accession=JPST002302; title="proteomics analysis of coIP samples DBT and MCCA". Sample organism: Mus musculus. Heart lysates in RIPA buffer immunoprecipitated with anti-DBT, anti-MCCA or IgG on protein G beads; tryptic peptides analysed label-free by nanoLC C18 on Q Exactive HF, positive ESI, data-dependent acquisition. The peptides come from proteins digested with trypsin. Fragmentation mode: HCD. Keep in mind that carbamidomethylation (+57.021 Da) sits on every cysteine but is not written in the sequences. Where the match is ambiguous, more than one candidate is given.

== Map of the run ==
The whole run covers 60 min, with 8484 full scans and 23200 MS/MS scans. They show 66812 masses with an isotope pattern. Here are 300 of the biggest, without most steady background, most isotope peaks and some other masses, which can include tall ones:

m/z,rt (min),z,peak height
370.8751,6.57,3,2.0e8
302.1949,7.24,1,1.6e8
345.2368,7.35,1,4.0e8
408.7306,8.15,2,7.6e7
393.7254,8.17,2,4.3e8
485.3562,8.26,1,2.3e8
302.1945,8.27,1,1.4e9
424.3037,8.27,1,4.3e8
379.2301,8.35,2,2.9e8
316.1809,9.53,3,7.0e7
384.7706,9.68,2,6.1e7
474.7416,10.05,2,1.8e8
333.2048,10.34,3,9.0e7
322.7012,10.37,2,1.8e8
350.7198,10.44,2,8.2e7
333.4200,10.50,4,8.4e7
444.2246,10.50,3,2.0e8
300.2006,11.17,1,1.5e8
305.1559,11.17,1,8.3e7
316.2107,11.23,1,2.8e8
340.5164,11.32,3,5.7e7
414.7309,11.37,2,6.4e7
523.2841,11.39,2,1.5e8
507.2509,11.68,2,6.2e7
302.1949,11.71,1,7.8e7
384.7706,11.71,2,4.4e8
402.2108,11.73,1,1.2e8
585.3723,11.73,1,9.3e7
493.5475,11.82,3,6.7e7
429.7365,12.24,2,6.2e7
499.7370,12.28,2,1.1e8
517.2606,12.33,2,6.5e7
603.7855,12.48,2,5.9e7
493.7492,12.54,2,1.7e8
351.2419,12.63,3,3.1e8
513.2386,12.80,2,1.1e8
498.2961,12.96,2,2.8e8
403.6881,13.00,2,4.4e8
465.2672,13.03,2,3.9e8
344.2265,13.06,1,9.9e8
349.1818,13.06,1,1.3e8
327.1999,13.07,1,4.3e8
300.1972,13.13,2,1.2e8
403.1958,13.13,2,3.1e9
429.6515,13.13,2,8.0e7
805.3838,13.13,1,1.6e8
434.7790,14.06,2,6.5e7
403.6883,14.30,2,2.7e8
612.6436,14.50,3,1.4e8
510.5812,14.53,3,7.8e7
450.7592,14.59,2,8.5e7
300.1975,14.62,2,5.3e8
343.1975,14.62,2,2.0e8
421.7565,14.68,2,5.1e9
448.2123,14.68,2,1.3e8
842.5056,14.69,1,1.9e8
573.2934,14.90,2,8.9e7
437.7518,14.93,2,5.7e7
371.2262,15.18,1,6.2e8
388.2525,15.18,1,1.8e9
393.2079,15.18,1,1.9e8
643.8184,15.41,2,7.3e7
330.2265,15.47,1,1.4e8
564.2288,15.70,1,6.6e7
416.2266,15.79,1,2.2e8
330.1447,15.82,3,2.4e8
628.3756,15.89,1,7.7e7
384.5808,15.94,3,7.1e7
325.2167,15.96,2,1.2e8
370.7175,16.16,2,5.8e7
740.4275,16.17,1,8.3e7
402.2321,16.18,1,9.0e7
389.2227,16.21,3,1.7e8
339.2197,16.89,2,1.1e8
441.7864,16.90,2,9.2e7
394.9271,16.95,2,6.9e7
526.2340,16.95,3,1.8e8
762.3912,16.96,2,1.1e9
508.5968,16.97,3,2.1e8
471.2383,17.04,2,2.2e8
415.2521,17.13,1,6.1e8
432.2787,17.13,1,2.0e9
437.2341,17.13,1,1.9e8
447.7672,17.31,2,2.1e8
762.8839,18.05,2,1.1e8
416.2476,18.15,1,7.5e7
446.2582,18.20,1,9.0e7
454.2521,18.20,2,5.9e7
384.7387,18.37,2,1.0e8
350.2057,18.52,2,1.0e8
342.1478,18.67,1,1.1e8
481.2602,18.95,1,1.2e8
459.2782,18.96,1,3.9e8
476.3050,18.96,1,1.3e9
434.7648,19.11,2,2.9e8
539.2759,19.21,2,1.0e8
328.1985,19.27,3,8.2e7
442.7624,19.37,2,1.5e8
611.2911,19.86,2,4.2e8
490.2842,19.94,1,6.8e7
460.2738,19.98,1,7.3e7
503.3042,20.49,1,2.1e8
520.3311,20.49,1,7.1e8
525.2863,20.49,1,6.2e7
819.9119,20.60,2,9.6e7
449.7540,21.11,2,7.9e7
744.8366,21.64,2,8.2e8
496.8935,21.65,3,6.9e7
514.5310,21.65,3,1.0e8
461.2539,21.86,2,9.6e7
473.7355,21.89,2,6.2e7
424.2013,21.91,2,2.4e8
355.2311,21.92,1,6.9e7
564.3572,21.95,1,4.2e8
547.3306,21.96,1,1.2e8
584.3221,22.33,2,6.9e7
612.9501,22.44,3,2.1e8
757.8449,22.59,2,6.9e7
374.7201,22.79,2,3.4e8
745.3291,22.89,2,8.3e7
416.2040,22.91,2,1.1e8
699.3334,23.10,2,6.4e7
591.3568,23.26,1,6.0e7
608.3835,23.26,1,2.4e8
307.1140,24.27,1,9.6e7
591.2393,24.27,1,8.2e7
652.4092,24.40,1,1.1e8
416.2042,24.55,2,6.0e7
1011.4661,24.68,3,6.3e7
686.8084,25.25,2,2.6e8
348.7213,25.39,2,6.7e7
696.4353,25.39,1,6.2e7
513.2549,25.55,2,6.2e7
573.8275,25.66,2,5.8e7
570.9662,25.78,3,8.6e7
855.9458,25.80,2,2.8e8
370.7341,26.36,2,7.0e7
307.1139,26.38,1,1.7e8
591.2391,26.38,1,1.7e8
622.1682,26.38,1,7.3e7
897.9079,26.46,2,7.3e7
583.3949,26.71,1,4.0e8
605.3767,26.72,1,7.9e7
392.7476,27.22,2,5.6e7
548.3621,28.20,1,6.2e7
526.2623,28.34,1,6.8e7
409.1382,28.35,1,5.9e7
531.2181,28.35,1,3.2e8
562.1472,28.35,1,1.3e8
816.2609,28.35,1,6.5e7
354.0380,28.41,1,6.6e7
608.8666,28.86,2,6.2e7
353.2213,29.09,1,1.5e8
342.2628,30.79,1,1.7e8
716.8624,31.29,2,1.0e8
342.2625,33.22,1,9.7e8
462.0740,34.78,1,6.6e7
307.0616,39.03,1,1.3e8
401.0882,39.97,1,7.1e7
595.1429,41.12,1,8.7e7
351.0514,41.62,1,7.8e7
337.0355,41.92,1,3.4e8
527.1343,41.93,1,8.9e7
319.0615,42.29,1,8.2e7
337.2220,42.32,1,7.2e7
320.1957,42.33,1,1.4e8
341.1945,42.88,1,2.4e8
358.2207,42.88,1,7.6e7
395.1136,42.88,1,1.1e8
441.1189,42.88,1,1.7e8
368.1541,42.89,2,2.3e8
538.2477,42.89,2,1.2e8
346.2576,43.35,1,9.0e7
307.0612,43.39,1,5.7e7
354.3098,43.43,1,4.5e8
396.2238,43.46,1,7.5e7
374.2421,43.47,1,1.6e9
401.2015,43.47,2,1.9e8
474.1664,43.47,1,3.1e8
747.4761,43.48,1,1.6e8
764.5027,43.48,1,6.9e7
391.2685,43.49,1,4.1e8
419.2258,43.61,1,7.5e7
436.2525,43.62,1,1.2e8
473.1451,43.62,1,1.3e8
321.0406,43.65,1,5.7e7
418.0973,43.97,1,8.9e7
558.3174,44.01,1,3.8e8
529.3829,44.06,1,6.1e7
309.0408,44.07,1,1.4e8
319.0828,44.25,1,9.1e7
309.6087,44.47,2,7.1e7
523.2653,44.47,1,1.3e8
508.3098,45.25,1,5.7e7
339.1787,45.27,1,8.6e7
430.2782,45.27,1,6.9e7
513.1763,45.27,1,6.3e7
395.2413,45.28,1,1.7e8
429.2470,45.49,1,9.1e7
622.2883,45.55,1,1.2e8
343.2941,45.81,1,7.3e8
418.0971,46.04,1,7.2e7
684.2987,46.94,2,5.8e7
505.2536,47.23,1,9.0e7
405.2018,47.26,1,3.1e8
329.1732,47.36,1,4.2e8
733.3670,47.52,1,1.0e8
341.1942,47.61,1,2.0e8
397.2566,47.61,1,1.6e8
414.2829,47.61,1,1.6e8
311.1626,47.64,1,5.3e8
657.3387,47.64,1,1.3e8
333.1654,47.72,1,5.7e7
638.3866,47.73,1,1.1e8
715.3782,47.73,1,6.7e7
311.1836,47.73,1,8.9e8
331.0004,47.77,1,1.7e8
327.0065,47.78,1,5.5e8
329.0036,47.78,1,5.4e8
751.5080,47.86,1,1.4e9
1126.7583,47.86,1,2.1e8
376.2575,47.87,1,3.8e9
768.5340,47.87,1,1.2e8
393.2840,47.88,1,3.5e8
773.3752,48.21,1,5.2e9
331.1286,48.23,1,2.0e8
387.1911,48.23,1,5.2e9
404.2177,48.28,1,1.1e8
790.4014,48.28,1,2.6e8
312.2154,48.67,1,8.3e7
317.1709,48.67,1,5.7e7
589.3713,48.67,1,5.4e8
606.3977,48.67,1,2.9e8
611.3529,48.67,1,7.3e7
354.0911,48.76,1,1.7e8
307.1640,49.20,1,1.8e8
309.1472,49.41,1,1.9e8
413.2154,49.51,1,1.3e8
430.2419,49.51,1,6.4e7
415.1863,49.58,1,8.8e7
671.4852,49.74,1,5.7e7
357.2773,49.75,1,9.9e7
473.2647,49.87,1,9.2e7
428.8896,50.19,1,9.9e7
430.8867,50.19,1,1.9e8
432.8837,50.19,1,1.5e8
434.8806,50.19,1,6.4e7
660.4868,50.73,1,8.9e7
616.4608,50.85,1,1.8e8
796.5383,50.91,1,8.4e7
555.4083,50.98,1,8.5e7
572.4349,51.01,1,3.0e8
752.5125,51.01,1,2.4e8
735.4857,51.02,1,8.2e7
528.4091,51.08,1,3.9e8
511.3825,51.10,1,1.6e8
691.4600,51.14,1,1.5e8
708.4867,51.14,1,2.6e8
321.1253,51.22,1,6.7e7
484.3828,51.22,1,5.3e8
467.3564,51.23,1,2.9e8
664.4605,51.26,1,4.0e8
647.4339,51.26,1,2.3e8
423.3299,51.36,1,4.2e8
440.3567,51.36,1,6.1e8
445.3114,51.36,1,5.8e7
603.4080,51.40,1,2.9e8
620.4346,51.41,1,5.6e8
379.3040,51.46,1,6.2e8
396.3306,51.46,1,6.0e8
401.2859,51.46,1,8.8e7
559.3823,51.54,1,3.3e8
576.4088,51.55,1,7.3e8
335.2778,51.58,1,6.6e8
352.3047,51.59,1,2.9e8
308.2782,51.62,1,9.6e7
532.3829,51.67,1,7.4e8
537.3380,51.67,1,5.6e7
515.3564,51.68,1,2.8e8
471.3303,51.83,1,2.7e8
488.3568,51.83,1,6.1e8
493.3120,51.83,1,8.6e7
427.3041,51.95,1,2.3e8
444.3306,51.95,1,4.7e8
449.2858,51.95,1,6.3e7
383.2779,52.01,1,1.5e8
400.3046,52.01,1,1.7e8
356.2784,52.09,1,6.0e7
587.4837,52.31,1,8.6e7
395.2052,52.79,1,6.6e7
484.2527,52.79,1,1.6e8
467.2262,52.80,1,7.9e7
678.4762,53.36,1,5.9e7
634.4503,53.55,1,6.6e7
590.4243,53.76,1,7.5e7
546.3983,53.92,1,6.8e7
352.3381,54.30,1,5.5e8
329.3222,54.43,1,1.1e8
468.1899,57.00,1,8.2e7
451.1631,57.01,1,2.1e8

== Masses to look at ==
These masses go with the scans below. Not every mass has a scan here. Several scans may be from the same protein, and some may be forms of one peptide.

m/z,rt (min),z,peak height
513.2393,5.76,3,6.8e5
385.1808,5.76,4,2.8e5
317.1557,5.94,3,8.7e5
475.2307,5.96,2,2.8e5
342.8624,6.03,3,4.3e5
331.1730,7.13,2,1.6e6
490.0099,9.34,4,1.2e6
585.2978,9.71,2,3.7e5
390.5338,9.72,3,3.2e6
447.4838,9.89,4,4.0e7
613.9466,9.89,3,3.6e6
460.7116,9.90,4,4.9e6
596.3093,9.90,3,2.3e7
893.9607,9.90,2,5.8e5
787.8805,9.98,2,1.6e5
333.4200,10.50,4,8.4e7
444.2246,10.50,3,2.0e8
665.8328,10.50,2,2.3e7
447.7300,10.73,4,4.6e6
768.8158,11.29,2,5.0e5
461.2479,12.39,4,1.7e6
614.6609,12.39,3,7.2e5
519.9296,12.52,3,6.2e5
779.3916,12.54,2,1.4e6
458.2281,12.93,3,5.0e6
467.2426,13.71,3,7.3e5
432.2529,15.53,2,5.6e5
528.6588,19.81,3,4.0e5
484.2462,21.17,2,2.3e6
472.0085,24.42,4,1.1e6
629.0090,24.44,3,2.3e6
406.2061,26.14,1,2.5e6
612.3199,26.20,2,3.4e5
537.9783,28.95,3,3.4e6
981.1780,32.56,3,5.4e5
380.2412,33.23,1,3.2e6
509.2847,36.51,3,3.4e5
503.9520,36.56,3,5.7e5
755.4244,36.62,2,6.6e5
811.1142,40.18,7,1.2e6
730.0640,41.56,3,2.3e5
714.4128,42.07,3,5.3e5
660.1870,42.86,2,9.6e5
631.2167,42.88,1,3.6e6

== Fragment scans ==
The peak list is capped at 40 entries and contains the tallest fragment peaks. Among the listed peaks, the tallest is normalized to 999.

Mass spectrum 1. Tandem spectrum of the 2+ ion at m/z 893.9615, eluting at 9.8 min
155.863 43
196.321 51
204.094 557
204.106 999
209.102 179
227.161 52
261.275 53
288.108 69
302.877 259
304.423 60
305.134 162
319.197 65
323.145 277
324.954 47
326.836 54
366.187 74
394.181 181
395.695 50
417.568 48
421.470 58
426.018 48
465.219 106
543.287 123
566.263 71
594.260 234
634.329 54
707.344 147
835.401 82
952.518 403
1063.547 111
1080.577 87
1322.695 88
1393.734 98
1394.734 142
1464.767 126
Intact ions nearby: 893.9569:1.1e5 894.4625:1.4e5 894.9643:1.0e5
Sequence: GQHAAEIQPLAQSHATK (almost certain, 99%)
From: Myoglobin (Mb, P04247)
Peak assignments:
209.102,HA internal
305.134,b3-H2O
319.197,y3
323.145,b3
366.187,a4
394.181,b4
465.219,b5
543.287,y5
566.263,a6
594.260,b6
634.329,PLAQSH internal
707.344,b7
835.401,b8
952.518,y9
1063.547,y10-NH3
1080.577,y10
1322.695,y12
1393.734,y13
1394.734,y13 13C
1464.767,y14

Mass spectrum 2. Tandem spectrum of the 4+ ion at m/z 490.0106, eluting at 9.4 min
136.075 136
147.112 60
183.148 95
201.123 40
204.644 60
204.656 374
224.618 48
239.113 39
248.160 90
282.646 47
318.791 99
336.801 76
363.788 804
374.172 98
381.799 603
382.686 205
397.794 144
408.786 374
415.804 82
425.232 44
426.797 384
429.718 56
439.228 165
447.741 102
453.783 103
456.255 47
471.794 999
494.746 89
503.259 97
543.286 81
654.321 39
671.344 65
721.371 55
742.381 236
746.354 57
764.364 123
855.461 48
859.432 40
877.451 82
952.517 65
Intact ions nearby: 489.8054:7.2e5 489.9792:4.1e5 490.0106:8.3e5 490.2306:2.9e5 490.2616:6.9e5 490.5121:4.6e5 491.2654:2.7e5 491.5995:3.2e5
Against scan 1, the neutral mass is about 170.10 Da heavier. Shared peaks include that scan's y5 and y9. Shifted by that mass: scan 1's b6 to 764.364 (b7 here), b7 to 877.451 (b8 here).
Sequence: (ac)-KGQHAAEIQPLAQSHATK (more likely than not, 70%)
From: Myoglobin (Mb, P04247), if the peptide is right
Peak assignments:
147.112,y1
248.160,y2
282.646,b5++
374.172,b7-NH3++
382.686,b7++
439.228,b8++
456.255,y4
494.746,b9-NH3++
503.259,b9++
543.286,y5
654.321,y6-NH3
671.344,y6
742.381,y7
746.354,b7-H2O
764.364,b7
855.461,y8
859.432,b8-H2O
877.451,b8
952.517,y9

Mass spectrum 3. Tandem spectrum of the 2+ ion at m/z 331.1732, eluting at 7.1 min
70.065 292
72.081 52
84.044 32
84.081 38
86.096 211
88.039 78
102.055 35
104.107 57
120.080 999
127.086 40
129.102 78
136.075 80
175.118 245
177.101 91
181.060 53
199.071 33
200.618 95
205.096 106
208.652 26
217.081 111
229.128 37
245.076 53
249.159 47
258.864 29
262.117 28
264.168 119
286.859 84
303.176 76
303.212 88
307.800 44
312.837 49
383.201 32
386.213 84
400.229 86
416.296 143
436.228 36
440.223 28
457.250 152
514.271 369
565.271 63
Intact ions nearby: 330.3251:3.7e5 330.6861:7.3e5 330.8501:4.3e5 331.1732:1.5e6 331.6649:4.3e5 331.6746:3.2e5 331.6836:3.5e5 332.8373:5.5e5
Sequence: FGGPGAR (almost certain, 98%)
From: Small ribosomal subunit protein uS9 (Rps16, P14131)
Peak assignments:
70.065,Imm-P
120.080,Imm-F
175.118,y1
177.101,a2
200.618,y4++
205.096,b2
229.128,y5++
262.117,b3
303.176,y3
383.201,y4-NH3
400.229,y4
440.223,y5-NH3
457.250,y5
514.271,y6

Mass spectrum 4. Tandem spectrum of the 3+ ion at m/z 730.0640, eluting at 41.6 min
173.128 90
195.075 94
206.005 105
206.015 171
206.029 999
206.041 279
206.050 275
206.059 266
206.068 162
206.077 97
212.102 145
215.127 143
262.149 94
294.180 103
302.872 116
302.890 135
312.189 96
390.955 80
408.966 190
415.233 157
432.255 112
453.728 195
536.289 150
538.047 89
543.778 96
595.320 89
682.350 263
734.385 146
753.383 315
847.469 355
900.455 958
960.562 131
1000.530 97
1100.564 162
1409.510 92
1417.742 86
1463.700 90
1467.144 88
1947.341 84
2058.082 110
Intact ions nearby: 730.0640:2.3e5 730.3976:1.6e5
Sequence: KM(ox)LFPTLLQTVFASYLGSR (almost certain, 99%)
From: Transmembrane protein 126A (Tmem126a, Q9D8Y1)
Peak assignments:
262.149,y2
294.180,PTL-H2O internal
312.189,PTL internal
415.233,y4-NH3
432.255,y4
536.289,b4
595.320,y5
682.350,y6
734.385,b6
753.383,y7
847.469,b7
900.455,y8
960.562,b8
1100.564,y10

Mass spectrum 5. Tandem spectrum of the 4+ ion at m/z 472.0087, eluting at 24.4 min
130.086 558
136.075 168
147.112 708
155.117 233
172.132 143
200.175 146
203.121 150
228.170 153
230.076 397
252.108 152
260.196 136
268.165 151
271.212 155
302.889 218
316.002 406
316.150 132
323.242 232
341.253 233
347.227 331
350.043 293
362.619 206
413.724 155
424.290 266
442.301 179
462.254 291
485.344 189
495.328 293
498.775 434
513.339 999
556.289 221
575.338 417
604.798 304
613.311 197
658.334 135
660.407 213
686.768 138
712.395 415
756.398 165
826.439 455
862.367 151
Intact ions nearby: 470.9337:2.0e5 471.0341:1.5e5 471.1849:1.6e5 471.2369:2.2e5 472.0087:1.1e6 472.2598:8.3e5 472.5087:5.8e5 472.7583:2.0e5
Sequence: KVITAFNDGLNHLDSLK (almost certain, 99%)
From: Beta-globin (Hbb-bs, A8DUK4)
Peak assignments:
130.086,y1-NH3
147.112,y1
200.175,a2
228.170,b2
230.076,ND internal
252.108,NH internal
260.196,y2
316.150,LDS internal
323.242,b3-H2O
341.253,b3
347.227,y3
413.724,y7++
424.290,b4-H2O
442.301,b4
462.254,y4
485.344,a5
495.328,b5-H2O
498.775,y9++
513.339,b5
556.289,y10++
575.338,y5
604.798,y11-NH3++
613.311,y11++
660.407,b6
712.395,y6
826.439,y7

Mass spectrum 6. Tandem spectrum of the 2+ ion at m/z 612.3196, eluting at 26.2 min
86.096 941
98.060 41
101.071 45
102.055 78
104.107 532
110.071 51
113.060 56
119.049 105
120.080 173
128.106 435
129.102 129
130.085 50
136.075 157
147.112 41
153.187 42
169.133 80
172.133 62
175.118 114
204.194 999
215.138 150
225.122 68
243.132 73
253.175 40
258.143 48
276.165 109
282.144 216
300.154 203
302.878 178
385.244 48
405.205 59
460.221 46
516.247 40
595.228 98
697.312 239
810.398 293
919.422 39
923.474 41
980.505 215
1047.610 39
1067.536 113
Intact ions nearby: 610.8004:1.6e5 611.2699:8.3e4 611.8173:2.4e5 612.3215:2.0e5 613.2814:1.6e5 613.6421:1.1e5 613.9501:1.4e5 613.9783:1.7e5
Sequence: no confident match

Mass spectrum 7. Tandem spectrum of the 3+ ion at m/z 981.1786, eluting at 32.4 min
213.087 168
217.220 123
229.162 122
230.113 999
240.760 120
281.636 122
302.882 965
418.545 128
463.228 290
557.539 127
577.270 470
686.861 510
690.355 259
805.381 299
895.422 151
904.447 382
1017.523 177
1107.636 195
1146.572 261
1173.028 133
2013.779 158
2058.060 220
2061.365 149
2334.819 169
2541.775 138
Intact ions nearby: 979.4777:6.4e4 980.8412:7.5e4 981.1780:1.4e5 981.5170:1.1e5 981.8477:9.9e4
Sequence: LGEYNIDVLEGGEQFIDASKIIRHPK (highly likely, 90%)
From: Anionic trypsin (Q29463, Bos taurus), a common contaminant
Peak assignments:
463.228,b4
577.270,b5
690.355,b6
805.381,b7
904.447,b8
1017.523,b9
1146.572,b10

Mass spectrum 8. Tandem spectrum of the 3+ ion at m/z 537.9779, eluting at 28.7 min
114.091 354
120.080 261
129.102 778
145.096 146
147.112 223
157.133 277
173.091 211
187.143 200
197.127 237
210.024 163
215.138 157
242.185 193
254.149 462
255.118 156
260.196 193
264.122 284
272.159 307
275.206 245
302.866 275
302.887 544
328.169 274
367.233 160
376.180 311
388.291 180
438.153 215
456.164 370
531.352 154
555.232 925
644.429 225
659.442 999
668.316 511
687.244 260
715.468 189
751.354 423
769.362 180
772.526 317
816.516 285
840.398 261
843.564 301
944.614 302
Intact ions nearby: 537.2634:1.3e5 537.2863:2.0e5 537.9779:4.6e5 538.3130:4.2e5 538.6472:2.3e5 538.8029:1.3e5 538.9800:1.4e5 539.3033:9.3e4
Sequence: HGCTVLTALGTILKK (almost certain, 99%)
From: Myoglobin (Mb, P04247)
Peak assignments:
129.102,y1-H2O
145.096,TA-CO internal
147.112,y1
173.091,TA internal
187.143,LT-CO internal
197.127,LT-H2O internal
215.138,LT internal
242.185,LK internal
254.149,LGT-H2O internal
272.159,LGT internal
275.206,y2
376.180,b7-H2O++
388.291,y3
438.153,b4-H2O
456.164,b4
555.232,b5
659.442,y6
668.316,b6
751.354,b7-H2O
769.362,b7
772.526,y7
840.398,b8
843.564,y8
944.614,y9

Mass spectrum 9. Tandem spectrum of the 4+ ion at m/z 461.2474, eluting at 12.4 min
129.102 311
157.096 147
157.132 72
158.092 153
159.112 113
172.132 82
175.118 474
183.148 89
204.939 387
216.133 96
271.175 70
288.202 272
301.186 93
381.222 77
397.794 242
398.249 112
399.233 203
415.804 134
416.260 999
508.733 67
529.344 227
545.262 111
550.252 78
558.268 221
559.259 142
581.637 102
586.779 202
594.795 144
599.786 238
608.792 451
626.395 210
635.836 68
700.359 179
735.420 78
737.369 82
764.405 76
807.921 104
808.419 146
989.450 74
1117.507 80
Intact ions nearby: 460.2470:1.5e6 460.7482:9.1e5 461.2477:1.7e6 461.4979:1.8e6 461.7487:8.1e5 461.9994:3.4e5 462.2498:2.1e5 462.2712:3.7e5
Sequence: VGASKEEREETPIQLR (almost certain, 99%)
From: Telethonin (Tcap, O70548)
Peak assignments:
129.102,a2
157.096,b2
158.092,y1-NH3
175.118,y1
216.133,SK internal
271.175,y2-NH3
288.202,y2
398.249,y3-H2O
399.233,y3-NH3
416.260,y3
529.344,y4
558.268,b10++
581.637,y15+++
599.786,b11-H2O++
608.792,b11++
626.395,y5
635.836,y10++
700.359,y11++
764.405,y12++
807.921,y13++
808.419,y13++ 13C

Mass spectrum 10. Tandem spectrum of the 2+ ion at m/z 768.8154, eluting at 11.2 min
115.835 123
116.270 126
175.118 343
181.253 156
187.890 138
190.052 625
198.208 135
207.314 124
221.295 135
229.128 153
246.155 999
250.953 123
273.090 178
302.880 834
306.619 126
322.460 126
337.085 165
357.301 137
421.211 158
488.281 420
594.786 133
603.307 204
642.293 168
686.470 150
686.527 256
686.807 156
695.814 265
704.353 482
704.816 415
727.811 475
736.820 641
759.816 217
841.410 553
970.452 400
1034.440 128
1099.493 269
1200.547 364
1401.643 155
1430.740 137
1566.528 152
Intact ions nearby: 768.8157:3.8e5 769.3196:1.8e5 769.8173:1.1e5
Sequence: (ac)-M(ox)M(ox)TEEHTDLEAR (almost certain, 99%)
From: Caveolin-3 (Cav3, P51637)
Peak assignments:
175.118,y1
190.052,b1
229.128,y2-NH3
246.155,y2
273.090,b2-CH4SO
337.085,b2
421.211,y7++
488.281,y4
603.307,y5
704.353,y6
736.820,p-CH4SO++
759.816,p-H2O++
841.410,y7
970.452,y8
1099.493,y9
1200.547,y10

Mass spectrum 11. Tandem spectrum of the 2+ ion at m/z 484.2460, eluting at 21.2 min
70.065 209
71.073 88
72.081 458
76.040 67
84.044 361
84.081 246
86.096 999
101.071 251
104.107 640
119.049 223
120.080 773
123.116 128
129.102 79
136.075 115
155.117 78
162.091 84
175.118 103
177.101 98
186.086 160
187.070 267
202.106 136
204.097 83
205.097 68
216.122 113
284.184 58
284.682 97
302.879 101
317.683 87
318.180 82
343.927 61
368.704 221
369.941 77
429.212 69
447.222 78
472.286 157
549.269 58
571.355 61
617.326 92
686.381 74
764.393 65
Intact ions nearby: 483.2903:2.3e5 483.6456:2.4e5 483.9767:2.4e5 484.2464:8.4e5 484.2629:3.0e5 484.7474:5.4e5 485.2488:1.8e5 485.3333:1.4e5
Sequence: (+26)-YKELGFQG (more likely than not, 65%)
From: Myoglobin (Mb, P04247), if the peptide is right
Peak assignments:
76.040,y1
84.044,Imm-E-H2O
84.081,Imm-K-NH3
86.096,Imm-L/I
101.071,Imm-Q
120.080,Imm-F
136.075,Imm-Y
162.091,a1
186.086,y2-H2O
187.070,y2-NH3
204.097,y2
318.180,b2
429.212,b3-H2O
447.222,b3
617.326,b5
764.393,b6

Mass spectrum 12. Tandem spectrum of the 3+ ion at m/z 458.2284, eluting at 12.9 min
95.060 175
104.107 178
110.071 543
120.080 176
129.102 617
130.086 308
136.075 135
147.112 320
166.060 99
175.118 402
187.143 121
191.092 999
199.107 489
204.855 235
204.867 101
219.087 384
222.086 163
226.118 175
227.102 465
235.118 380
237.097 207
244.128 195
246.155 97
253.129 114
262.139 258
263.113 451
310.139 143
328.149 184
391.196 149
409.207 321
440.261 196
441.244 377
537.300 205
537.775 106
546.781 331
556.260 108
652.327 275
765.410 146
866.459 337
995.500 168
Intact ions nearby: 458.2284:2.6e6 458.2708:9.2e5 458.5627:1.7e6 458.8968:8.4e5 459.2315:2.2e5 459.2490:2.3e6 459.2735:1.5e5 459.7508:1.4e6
Sequence: (ac)-THPETLDKFDK (highly likely, 90%)
From: Myoglobin (Mb, P04247)
Peak assignments:
110.071,Imm-H
120.080,Imm-F
129.102,y1-H2O
130.086,y1-NH3
147.112,y1
199.107,PE-CO internal
227.102,PE internal
235.118,HP internal
244.128,y2-H2O
253.129,a2
262.139,y2
263.113,b2-H2O
310.139,PET-H2O internal
328.149,PET internal
391.196,y3-H2O
409.207,y3
537.300,y4
537.775,y9-H2O++
546.781,y9++
556.260,PETLD internal
652.327,y5
765.410,y6
866.459,y7
995.500,y8

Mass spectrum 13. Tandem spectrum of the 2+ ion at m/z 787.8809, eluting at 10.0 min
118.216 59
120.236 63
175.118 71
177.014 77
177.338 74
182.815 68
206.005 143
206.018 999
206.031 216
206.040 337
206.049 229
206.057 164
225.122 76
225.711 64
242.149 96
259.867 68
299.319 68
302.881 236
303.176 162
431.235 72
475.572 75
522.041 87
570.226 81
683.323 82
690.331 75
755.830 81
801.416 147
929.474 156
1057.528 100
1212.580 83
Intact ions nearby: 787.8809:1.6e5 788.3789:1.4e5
Sequence: LQM(ox)EQQQ(deam)QLQQR (about even, 50%) / LQM(ox)EQQQQ(deam)LQQR (about even, 40%) / LQM(ox)EQQQQLQ(deam)QR (less likely, 5%)
From: Mitochondrial import receptor subunit TOM22 homolog (Tomm22, Q9CPQ3)
Peak assignments for the first candidate:
175.118,y1
225.122,b2-NH3
242.149,b2
303.176,y2
431.235,y3
801.416,y6
929.474,y7
1057.528,y8

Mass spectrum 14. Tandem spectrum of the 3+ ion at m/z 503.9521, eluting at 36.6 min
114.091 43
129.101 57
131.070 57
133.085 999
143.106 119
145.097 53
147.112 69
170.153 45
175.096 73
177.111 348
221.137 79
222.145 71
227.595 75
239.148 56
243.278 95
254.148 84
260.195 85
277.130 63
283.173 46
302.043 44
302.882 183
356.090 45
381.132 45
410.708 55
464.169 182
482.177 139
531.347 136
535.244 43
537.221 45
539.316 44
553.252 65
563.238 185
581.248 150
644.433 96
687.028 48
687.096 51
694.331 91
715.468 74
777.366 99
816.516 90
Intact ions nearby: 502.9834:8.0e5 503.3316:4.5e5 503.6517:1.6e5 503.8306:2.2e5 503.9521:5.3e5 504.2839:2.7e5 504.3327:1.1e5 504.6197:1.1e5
Sequence: (+26)-HGCTVLTALGTILK (highly likely, 85%)
From: Myoglobin (Mb, P04247)
Peak assignments:
129.101,y1-H2O
147.112,y1
260.195,y2
381.132,b3
464.169,b4-H2O
482.177,b4
531.347,y5
553.252,a5
563.238,b5-H2O
581.248,b5
644.433,y6
694.331,b6
715.468,y7
777.366,b7-H2O
816.516,y8

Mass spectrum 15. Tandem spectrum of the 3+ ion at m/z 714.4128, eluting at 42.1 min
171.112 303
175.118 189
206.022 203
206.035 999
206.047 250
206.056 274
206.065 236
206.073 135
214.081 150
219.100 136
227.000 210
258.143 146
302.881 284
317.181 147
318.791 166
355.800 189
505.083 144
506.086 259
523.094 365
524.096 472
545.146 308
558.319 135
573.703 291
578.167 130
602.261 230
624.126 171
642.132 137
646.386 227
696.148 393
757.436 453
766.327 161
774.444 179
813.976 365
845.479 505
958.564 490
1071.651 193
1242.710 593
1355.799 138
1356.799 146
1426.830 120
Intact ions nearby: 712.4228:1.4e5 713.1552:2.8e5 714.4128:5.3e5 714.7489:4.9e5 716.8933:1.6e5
Sequence: AVSSGILSALGNLLAQTIEKR (almost certain, 99%)
From: Peroxisomal membrane protein 2 (Pxmp2, Q5D073)
Peak assignments:
171.112,b2
175.118,y1
258.143,b3
646.386,y5
757.436,y14++
774.444,y6
813.976,y15++
845.479,y7
958.564,y8
1071.651,y9
1242.710,y11
1355.799,y12
1356.799,y12 13C
1426.830,y13

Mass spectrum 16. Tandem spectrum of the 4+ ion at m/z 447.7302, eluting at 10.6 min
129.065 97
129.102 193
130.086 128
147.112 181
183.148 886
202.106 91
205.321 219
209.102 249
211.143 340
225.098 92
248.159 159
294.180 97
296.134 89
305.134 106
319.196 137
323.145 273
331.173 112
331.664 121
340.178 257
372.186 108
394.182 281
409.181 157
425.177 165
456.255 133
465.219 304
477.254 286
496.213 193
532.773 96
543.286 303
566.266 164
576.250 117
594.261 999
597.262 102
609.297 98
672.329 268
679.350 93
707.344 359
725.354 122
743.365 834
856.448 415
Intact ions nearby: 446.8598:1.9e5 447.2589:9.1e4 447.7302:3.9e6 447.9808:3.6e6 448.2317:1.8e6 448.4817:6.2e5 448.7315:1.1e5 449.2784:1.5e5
Against scan 1, this peptide measures about 0.98 Da heavier. The peaks in common include scan 1's b3, b4, b5, b6, b7, y3 and y5.
Sequence: GQHAAEIQPLAQ(deam)SHATK (almost certain, 99%)
From: Myoglobin (Mb, P04247)
Peak assignments:
129.102,y1-H2O
130.086,y1-NH3
147.112,y1
183.148,PL-CO internal
209.102,HA internal
211.143,PL internal
225.098,SH internal
248.159,y2
296.134,SHA internal
305.134,b3-H2O
319.196,y3
323.145,b3
372.186,y7++
394.182,b4
409.181,HAAE internal
425.177,AQ(deam)SH internal
456.255,y4
465.219,b5
477.254,y9++
532.773,y10-NH3++
543.286,y5
566.266,a6
576.250,b6-H2O
594.261,b6
672.329,y6
679.350,a7
707.344,b7
725.354,y7-H2O
743.365,y7
856.448,y8

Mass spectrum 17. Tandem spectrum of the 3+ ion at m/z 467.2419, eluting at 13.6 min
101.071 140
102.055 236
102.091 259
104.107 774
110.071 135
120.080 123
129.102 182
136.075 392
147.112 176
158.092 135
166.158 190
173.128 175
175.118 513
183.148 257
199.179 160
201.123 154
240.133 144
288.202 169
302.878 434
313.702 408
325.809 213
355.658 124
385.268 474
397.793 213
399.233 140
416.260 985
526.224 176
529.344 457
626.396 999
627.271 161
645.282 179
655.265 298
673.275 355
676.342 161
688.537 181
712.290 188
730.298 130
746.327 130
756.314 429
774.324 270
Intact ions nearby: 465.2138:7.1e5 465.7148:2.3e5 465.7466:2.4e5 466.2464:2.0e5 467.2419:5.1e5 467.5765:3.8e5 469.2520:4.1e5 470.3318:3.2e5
Relative to scan 9, the neutral mass is about 442.26 Da lighter. Recurring here: scan 9's y1, y2, y3, y4 and y5.
Sequence: EEREETPIQLR (almost certain, 99%)
From: Telethonin (Tcap, O70548)
Peak assignments:
101.071,Imm-Q
102.055,a1
158.092,y1-NH3
175.118,y1
288.202,y2
313.702,y5++
399.233,y3-NH3
416.260,y3
526.224,b4-H2O
529.344,y4
626.396,y5
645.282,a5
655.265,b5-H2O
673.275,b5
746.327,a6
756.314,b6-H2O
774.324,b6

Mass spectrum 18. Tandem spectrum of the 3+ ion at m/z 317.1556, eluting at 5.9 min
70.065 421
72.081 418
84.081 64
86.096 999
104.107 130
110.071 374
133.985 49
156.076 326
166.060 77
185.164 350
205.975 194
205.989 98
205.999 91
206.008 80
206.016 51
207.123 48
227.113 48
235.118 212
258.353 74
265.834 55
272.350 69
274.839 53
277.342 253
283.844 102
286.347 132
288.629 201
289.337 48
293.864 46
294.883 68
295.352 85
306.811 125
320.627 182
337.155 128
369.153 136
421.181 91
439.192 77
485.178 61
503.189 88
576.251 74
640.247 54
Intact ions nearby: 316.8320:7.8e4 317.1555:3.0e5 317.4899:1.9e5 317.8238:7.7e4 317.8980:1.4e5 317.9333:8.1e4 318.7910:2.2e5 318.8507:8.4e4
Sequence: LVPHQ(deam)M(ox)AH (almost certain, 99%)
From: Cytochrome c oxidase subunit 5B, mitochondrial (Cox5b, P19536)
Peak assignments:
70.065,Imm-P
72.081,Imm-V
86.096,Imm-L/I
110.071,Imm-H
156.076,y1
185.164,a2
207.123,PH-CO internal
227.113,y2
235.118,PH internal
288.629,y5-CH4SO++
320.627,y5++
337.155,y6-CH4SO++
369.153,y6++
439.192,y4-CH4SO
485.178,y4-H2O
503.189,y4
576.251,y5-CH4SO
640.247,y5

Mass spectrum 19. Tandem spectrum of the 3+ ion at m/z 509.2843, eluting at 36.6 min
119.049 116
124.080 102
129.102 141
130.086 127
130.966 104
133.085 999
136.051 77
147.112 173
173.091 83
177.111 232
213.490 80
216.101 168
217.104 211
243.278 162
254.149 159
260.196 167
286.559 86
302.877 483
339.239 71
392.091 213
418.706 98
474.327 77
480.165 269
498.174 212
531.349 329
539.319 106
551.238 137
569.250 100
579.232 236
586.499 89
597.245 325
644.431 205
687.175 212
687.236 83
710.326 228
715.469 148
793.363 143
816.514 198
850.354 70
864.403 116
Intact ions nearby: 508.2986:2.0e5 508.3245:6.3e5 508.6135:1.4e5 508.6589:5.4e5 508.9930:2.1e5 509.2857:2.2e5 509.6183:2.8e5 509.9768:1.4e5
Against scan 14, this peptide measures about 16.00 Da heavier. The peaks in common include that scan's y1, y2, y5, y6, y7 and y8. Moved by the same mass: that scan's b4 to 498.174, b5 to 597.245, b6 to 710.326.
Sequence: (ac)-HGCTVLTALGTILK (more likely than not, 80%)
From: Myoglobin (Mb, P04247), if the peptide is right
Peak assignments:
129.102,y1-H2O
130.086,y1-NH3
147.112,y1
173.091,TA internal
260.196,y2
474.327,y4
480.165,b4-H2O
498.174,b4
531.349,y5
569.250,a5
579.232,b5-H2O
597.245,b5
644.431,y6
710.326,b6
715.469,y7
793.363,b7-H2O
816.514,y8
864.403,b8-H2O

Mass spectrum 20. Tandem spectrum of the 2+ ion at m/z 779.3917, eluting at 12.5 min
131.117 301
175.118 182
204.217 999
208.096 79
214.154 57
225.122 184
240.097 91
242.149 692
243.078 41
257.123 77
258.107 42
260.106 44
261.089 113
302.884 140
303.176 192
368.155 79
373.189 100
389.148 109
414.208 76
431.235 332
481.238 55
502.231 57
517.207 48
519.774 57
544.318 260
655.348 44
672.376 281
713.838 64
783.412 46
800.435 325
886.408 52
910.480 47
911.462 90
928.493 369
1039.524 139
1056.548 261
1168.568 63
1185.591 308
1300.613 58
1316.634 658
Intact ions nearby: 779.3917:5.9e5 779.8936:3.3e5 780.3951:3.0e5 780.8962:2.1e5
Sequence: LQMEQQQQLQQR (almost certain, 99%)
From: Mitochondrial import receptor subunit TOM22 homolog (Tomm22, Q9CPQ3)
Peak assignments:
175.118,y1
214.154,a2
225.122,b2-NH3
240.097,EQ-H2O internal
242.149,b2
243.078,ME-H2O internal
257.123,QQ internal
258.107,EQ internal
260.106,QM internal
261.089,ME internal
303.176,y2
373.189,b3
389.148,QME internal
414.208,y3-NH3
431.235,y3
502.231,b4
517.207,QMEQ internal
544.318,y4
655.348,y5-NH3
672.376,y5
713.838,y11-H2O++
783.412,y6-NH3
800.435,y6
886.408,b7
911.462,y7-NH3
928.493,y7
1039.524,y8-NH3
1056.548,y8
1168.568,y9-NH3
1185.591,y9
1316.634,y10

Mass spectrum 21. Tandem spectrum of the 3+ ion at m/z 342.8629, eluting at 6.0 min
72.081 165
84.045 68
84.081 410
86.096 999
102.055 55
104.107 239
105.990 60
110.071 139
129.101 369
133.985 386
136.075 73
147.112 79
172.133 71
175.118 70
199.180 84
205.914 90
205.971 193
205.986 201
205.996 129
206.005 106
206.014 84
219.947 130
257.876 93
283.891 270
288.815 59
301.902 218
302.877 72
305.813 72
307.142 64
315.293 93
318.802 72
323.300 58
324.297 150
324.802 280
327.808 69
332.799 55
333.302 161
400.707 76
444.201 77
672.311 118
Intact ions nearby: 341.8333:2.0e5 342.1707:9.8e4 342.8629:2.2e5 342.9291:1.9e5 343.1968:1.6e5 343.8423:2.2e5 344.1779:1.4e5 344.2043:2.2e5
Sequence: IIKDIHCK (almost certain, 99%)
From: Caveolin-3 (Cav3, P51637)
Peak assignments:
84.081,Imm-K-NH3
86.096,Imm-L/I
110.071,Imm-H
129.101,y1-H2O
147.112,y1
199.180,a2
307.142,y2
400.707,y6++
444.201,y3
672.311,y5

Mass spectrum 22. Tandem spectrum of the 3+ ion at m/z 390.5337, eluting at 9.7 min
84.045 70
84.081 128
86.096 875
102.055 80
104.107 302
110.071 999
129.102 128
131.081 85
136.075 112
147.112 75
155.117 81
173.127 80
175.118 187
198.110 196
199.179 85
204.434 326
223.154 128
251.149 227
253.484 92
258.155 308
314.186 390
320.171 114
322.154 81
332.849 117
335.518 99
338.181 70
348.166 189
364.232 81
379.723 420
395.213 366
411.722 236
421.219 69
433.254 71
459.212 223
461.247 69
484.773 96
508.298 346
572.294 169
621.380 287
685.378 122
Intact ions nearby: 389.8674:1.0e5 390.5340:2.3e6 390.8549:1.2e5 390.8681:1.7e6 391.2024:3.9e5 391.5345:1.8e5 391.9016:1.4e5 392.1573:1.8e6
Sequence: M(ox)SIHLIHM(ox)R (almost certain, 99%)
From: HIG1 domain family member 1A, mitochondrial (Higd1a, Q9JLR9)
Peak assignments:
86.096,Imm-L/I
110.071,Imm-H
175.118,y1
258.155,y2-CH4SO
320.171,SIH-H2O internal
322.154,y2
338.181,SIH internal
364.232,IHL internal
379.723,y6-CH4SO++
395.213,y3-CH4SO
411.722,y6++
421.219,b4-CH4SO
459.212,y3
508.298,y4-CH4SO
572.294,y4
621.380,y5-CH4SO
685.378,y5

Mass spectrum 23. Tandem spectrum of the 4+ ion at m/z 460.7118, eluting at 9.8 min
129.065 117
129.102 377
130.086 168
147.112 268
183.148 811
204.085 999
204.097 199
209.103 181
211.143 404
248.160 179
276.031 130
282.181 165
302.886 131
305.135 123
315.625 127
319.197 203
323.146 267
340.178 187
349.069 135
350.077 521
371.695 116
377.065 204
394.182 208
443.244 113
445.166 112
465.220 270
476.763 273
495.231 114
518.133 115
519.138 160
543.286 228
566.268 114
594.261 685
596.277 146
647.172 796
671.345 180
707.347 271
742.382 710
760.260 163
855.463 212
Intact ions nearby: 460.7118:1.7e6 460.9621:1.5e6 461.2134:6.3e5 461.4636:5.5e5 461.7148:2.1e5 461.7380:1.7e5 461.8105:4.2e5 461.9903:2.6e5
Against scan 1, this peptide measures about 52.91 Da heavier. Recurring here: that scan's b3, b4, b5, y3 and y5. Moved by the same mass: scan 1's b6 to 647.172, b7 to 760.260.
Sequence: GQHAAEIQPLAQSHATK with an iron(III) ion in place of three protons (+52.911 Da); the site is not settled (highly likely, 90%)
From: Myoglobin (Mb, P04247)
Peak assignments:
129.102,y1-H2O
130.086,y1-NH3
147.112,y1
183.148,PL-CO internal
209.103,HA internal
211.143,PL internal
248.160,y2
282.181,PLA internal
305.135,b3-H2O
319.197,y3
323.146,b3
371.695,y7++
394.182,b4
465.220,b5
476.763,y9++
543.286,y5
647.172,b6
671.345,y6
742.382,y7
760.260,b7
855.463,y8

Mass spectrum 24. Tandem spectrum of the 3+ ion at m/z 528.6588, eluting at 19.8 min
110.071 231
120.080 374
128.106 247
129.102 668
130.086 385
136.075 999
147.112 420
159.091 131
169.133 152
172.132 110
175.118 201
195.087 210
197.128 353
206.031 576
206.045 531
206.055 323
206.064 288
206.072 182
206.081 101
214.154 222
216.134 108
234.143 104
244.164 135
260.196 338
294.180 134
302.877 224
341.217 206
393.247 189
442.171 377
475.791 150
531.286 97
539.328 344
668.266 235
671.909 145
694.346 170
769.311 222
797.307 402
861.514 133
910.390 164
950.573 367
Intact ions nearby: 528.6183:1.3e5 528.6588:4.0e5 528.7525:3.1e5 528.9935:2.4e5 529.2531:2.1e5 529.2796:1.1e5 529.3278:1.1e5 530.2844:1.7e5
Sequence: QLPPVVPVSKPGPLR (highly likely, 90%)
From: Telethonin (Tcap, O70548)
Peak assignments:
175.118,y1
214.154,a2
475.791,y9++
539.328,y5
671.909,y13++
950.573,y9

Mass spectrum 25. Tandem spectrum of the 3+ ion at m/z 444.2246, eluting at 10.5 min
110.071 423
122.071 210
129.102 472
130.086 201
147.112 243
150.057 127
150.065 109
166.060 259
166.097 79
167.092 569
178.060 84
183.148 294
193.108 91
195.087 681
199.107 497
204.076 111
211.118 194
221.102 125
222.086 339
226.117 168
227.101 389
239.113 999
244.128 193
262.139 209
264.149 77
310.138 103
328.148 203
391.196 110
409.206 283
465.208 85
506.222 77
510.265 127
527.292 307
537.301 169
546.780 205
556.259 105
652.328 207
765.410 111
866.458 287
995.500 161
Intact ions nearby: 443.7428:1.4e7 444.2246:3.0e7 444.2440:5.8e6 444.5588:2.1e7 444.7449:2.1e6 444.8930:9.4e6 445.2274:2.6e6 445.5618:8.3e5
Compared with scan 12, this peptide measures about 42.01 Da lighter. Recurring here: that scan's y2, y3, y4, y5, y6, y7, y8 and y9++.
Sequence: THPETLDKFDK (almost certain, 99%)
From: Myoglobin (Mb, P04247)
Peak assignments:
110.071,Imm-H
129.102,y1-H2O
130.086,y1-NH3
147.112,y1
199.107,PE-CO internal
211.118,a2
221.102,b2-H2O
227.101,PE internal
239.113,b2
244.128,y2-H2O
262.139,y2
310.138,PET-H2O internal
328.148,PET internal
391.196,y3-H2O
409.206,y3
465.208,b4
506.222,DKFD internal
537.301,y4
546.780,y9++
556.259,PETLD internal
652.328,y5
765.410,y6
866.458,y7
995.500,y8

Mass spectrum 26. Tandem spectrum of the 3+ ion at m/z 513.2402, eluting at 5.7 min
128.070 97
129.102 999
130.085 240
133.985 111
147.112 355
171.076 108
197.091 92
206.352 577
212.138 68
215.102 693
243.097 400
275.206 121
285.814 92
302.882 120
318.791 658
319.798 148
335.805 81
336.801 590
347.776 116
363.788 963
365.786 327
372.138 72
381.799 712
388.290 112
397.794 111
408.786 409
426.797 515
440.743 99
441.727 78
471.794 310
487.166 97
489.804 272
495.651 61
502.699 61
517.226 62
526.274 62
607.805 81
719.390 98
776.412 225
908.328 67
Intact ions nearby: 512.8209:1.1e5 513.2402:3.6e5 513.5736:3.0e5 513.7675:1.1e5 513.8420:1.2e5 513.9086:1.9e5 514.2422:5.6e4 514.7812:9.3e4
Sequence: (+26)-SEEDM(ox)KGSEDLKK (highly likely, 85%)
From: Myoglobin (Mb, P04247)
Peak assignments:
129.102,y1-H2O
130.085,y1-NH3
147.112,y1
215.102,a2
243.097,b2
275.206,y2
372.138,b3
388.290,y3
487.166,b4
526.274,y9++
719.390,y6
776.412,y7

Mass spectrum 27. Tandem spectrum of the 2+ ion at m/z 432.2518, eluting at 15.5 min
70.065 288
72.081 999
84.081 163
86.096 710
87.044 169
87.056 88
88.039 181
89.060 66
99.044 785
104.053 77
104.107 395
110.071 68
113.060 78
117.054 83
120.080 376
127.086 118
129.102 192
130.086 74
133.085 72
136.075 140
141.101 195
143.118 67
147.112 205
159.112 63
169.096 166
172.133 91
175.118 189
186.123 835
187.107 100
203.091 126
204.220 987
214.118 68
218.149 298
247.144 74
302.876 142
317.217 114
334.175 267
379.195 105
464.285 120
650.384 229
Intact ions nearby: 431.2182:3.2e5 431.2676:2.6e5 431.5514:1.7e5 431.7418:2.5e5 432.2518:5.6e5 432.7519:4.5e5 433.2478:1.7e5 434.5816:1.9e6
Sequence: NVSVFVAK (almost certain, 98%)
From: Peroxisomal membrane protein 2 (Pxmp2, Q5D073)
Peak assignments:
72.081,Imm-V
84.081,Imm-K-NH3
87.056,a1
120.080,Imm-F
129.102,y1-H2O
130.086,y1-NH3
147.112,y1
186.123,a2
214.118,b2
218.149,y2
317.217,y3
334.175,SVF internal
464.285,y4
650.384,y6

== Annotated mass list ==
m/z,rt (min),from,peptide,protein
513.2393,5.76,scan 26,(+26)-SEEDM(ox)KGSEDLKK,Mb
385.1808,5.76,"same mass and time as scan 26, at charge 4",(+26)-SEEDM(ox)KGSEDLKK,Mb
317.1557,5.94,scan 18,LVPHQ(deam)M(ox)AH,Cox5b
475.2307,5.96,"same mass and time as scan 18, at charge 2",LVPHQ(deam)M(ox)AH,Cox5b
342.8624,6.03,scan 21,IIKDIHCK,Cav3
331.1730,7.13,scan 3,FGGPGAR,Rps16
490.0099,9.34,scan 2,(ac)-KGQHAAEIQPLAQSHATK (uncertain),"Mb, if the peptide is right"
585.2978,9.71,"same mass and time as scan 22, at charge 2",M(ox)SIHLIHM(ox)R,Higd1a
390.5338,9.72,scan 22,M(ox)SIHLIHM(ox)R,Higd1a
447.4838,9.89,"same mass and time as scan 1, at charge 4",GQHAAEIQPLAQSHATK,Mb
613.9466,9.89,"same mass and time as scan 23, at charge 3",GQHAAEIQPLAQSHATK + an iron(III) ion in place of three protons (+52.911 Da) (site open),Mb
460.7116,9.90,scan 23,GQHAAEIQPLAQSHATK + an iron(III) ion in place of three protons (+52.911 Da) (site open),Mb
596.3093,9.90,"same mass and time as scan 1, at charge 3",GQHAAEIQPLAQSHATK,Mb
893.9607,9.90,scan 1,GQHAAEIQPLAQSHATK,Mb
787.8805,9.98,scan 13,LQM(ox)EQQQ(deam)QLQQR (site uncertain),Tomm22
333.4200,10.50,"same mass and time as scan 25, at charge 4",THPETLDKFDK,Mb
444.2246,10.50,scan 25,THPETLDKFDK,Mb
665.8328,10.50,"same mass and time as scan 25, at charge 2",THPETLDKFDK,Mb
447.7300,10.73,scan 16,GQHAAEIQPLAQ(deam)SHATK,Mb
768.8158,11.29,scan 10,(ac)-M(ox)M(ox)TEEHTDLEAR,Cav3
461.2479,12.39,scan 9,VGASKEEREETPIQLR,Tcap
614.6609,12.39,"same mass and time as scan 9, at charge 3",VGASKEEREETPIQLR,Tcap
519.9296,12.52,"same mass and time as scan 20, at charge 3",LQMEQQQQLQQR,Tomm22
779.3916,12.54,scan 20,LQMEQQQQLQQR,Tomm22
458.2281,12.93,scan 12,(ac)-THPETLDKFDK,Mb
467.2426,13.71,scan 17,EEREETPIQLR,Tcap
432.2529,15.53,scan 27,NVSVFVAK,Pxmp2
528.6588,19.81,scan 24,QLPPVVPVSKPGPLR,Tcap
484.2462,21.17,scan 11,(+26)-YKELGFQG (uncertain),"Mb, if the peptide is right"
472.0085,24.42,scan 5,KVITAFNDGLNHLDSLK,Hbb-bs
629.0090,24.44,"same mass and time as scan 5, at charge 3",KVITAFNDGLNHLDSLK,Hbb-bs
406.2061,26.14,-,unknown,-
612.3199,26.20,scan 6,unknown,-
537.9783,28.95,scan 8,HGCTVLTALGTILKK,Mb
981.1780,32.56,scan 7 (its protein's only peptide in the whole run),LGEYNIDVLEGGEQFIDASKIIRHPK,"Anionic trypsin (Q29463) of Bos taurus, a contaminant (rests on one peptide)"
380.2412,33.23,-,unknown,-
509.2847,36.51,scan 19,(ac)-HGCTVLTALGTILK (uncertain),"Mb, if the peptide is right"
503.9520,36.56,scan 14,(+26)-HGCTVLTALGTILK,Mb
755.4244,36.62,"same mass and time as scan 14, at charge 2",(+26)-HGCTVLTALGTILK,Mb
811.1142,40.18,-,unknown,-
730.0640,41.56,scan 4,KM(ox)LFPTLLQTVFASYLGSR,Tmem126a
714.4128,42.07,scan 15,AVSSGILSALGNLLAQTIEKR,Pxmp2
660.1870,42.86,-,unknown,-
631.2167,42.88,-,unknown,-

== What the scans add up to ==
- Scans 1, 8, 12, 14, 16, 23, 25 and 26: 5 peptides of Myoglobin (Mb, P04247). These scans cover residues 36-46, 52-79 and 81-97 of its 154 residues. Scans 2, 11 and 19 may belong here too.
- Scans 9, 17 and 24: 3 peptides of Telethonin (Tcap, O70548). These scans cover residues 99-114 and 139-153 of its 167 residues.
- Scans 10 and 21: 2 peptides of Caveolin-3 (Cav3, P51637). These scans cover residues 1-20 of its 151 residues.
- Scans 15 and 27: 2 peptides of Peroxisomal membrane protein 2 (Pxmp2, Q5D073). These scans cover residues 38-58 and 134-141 of its 193 residues.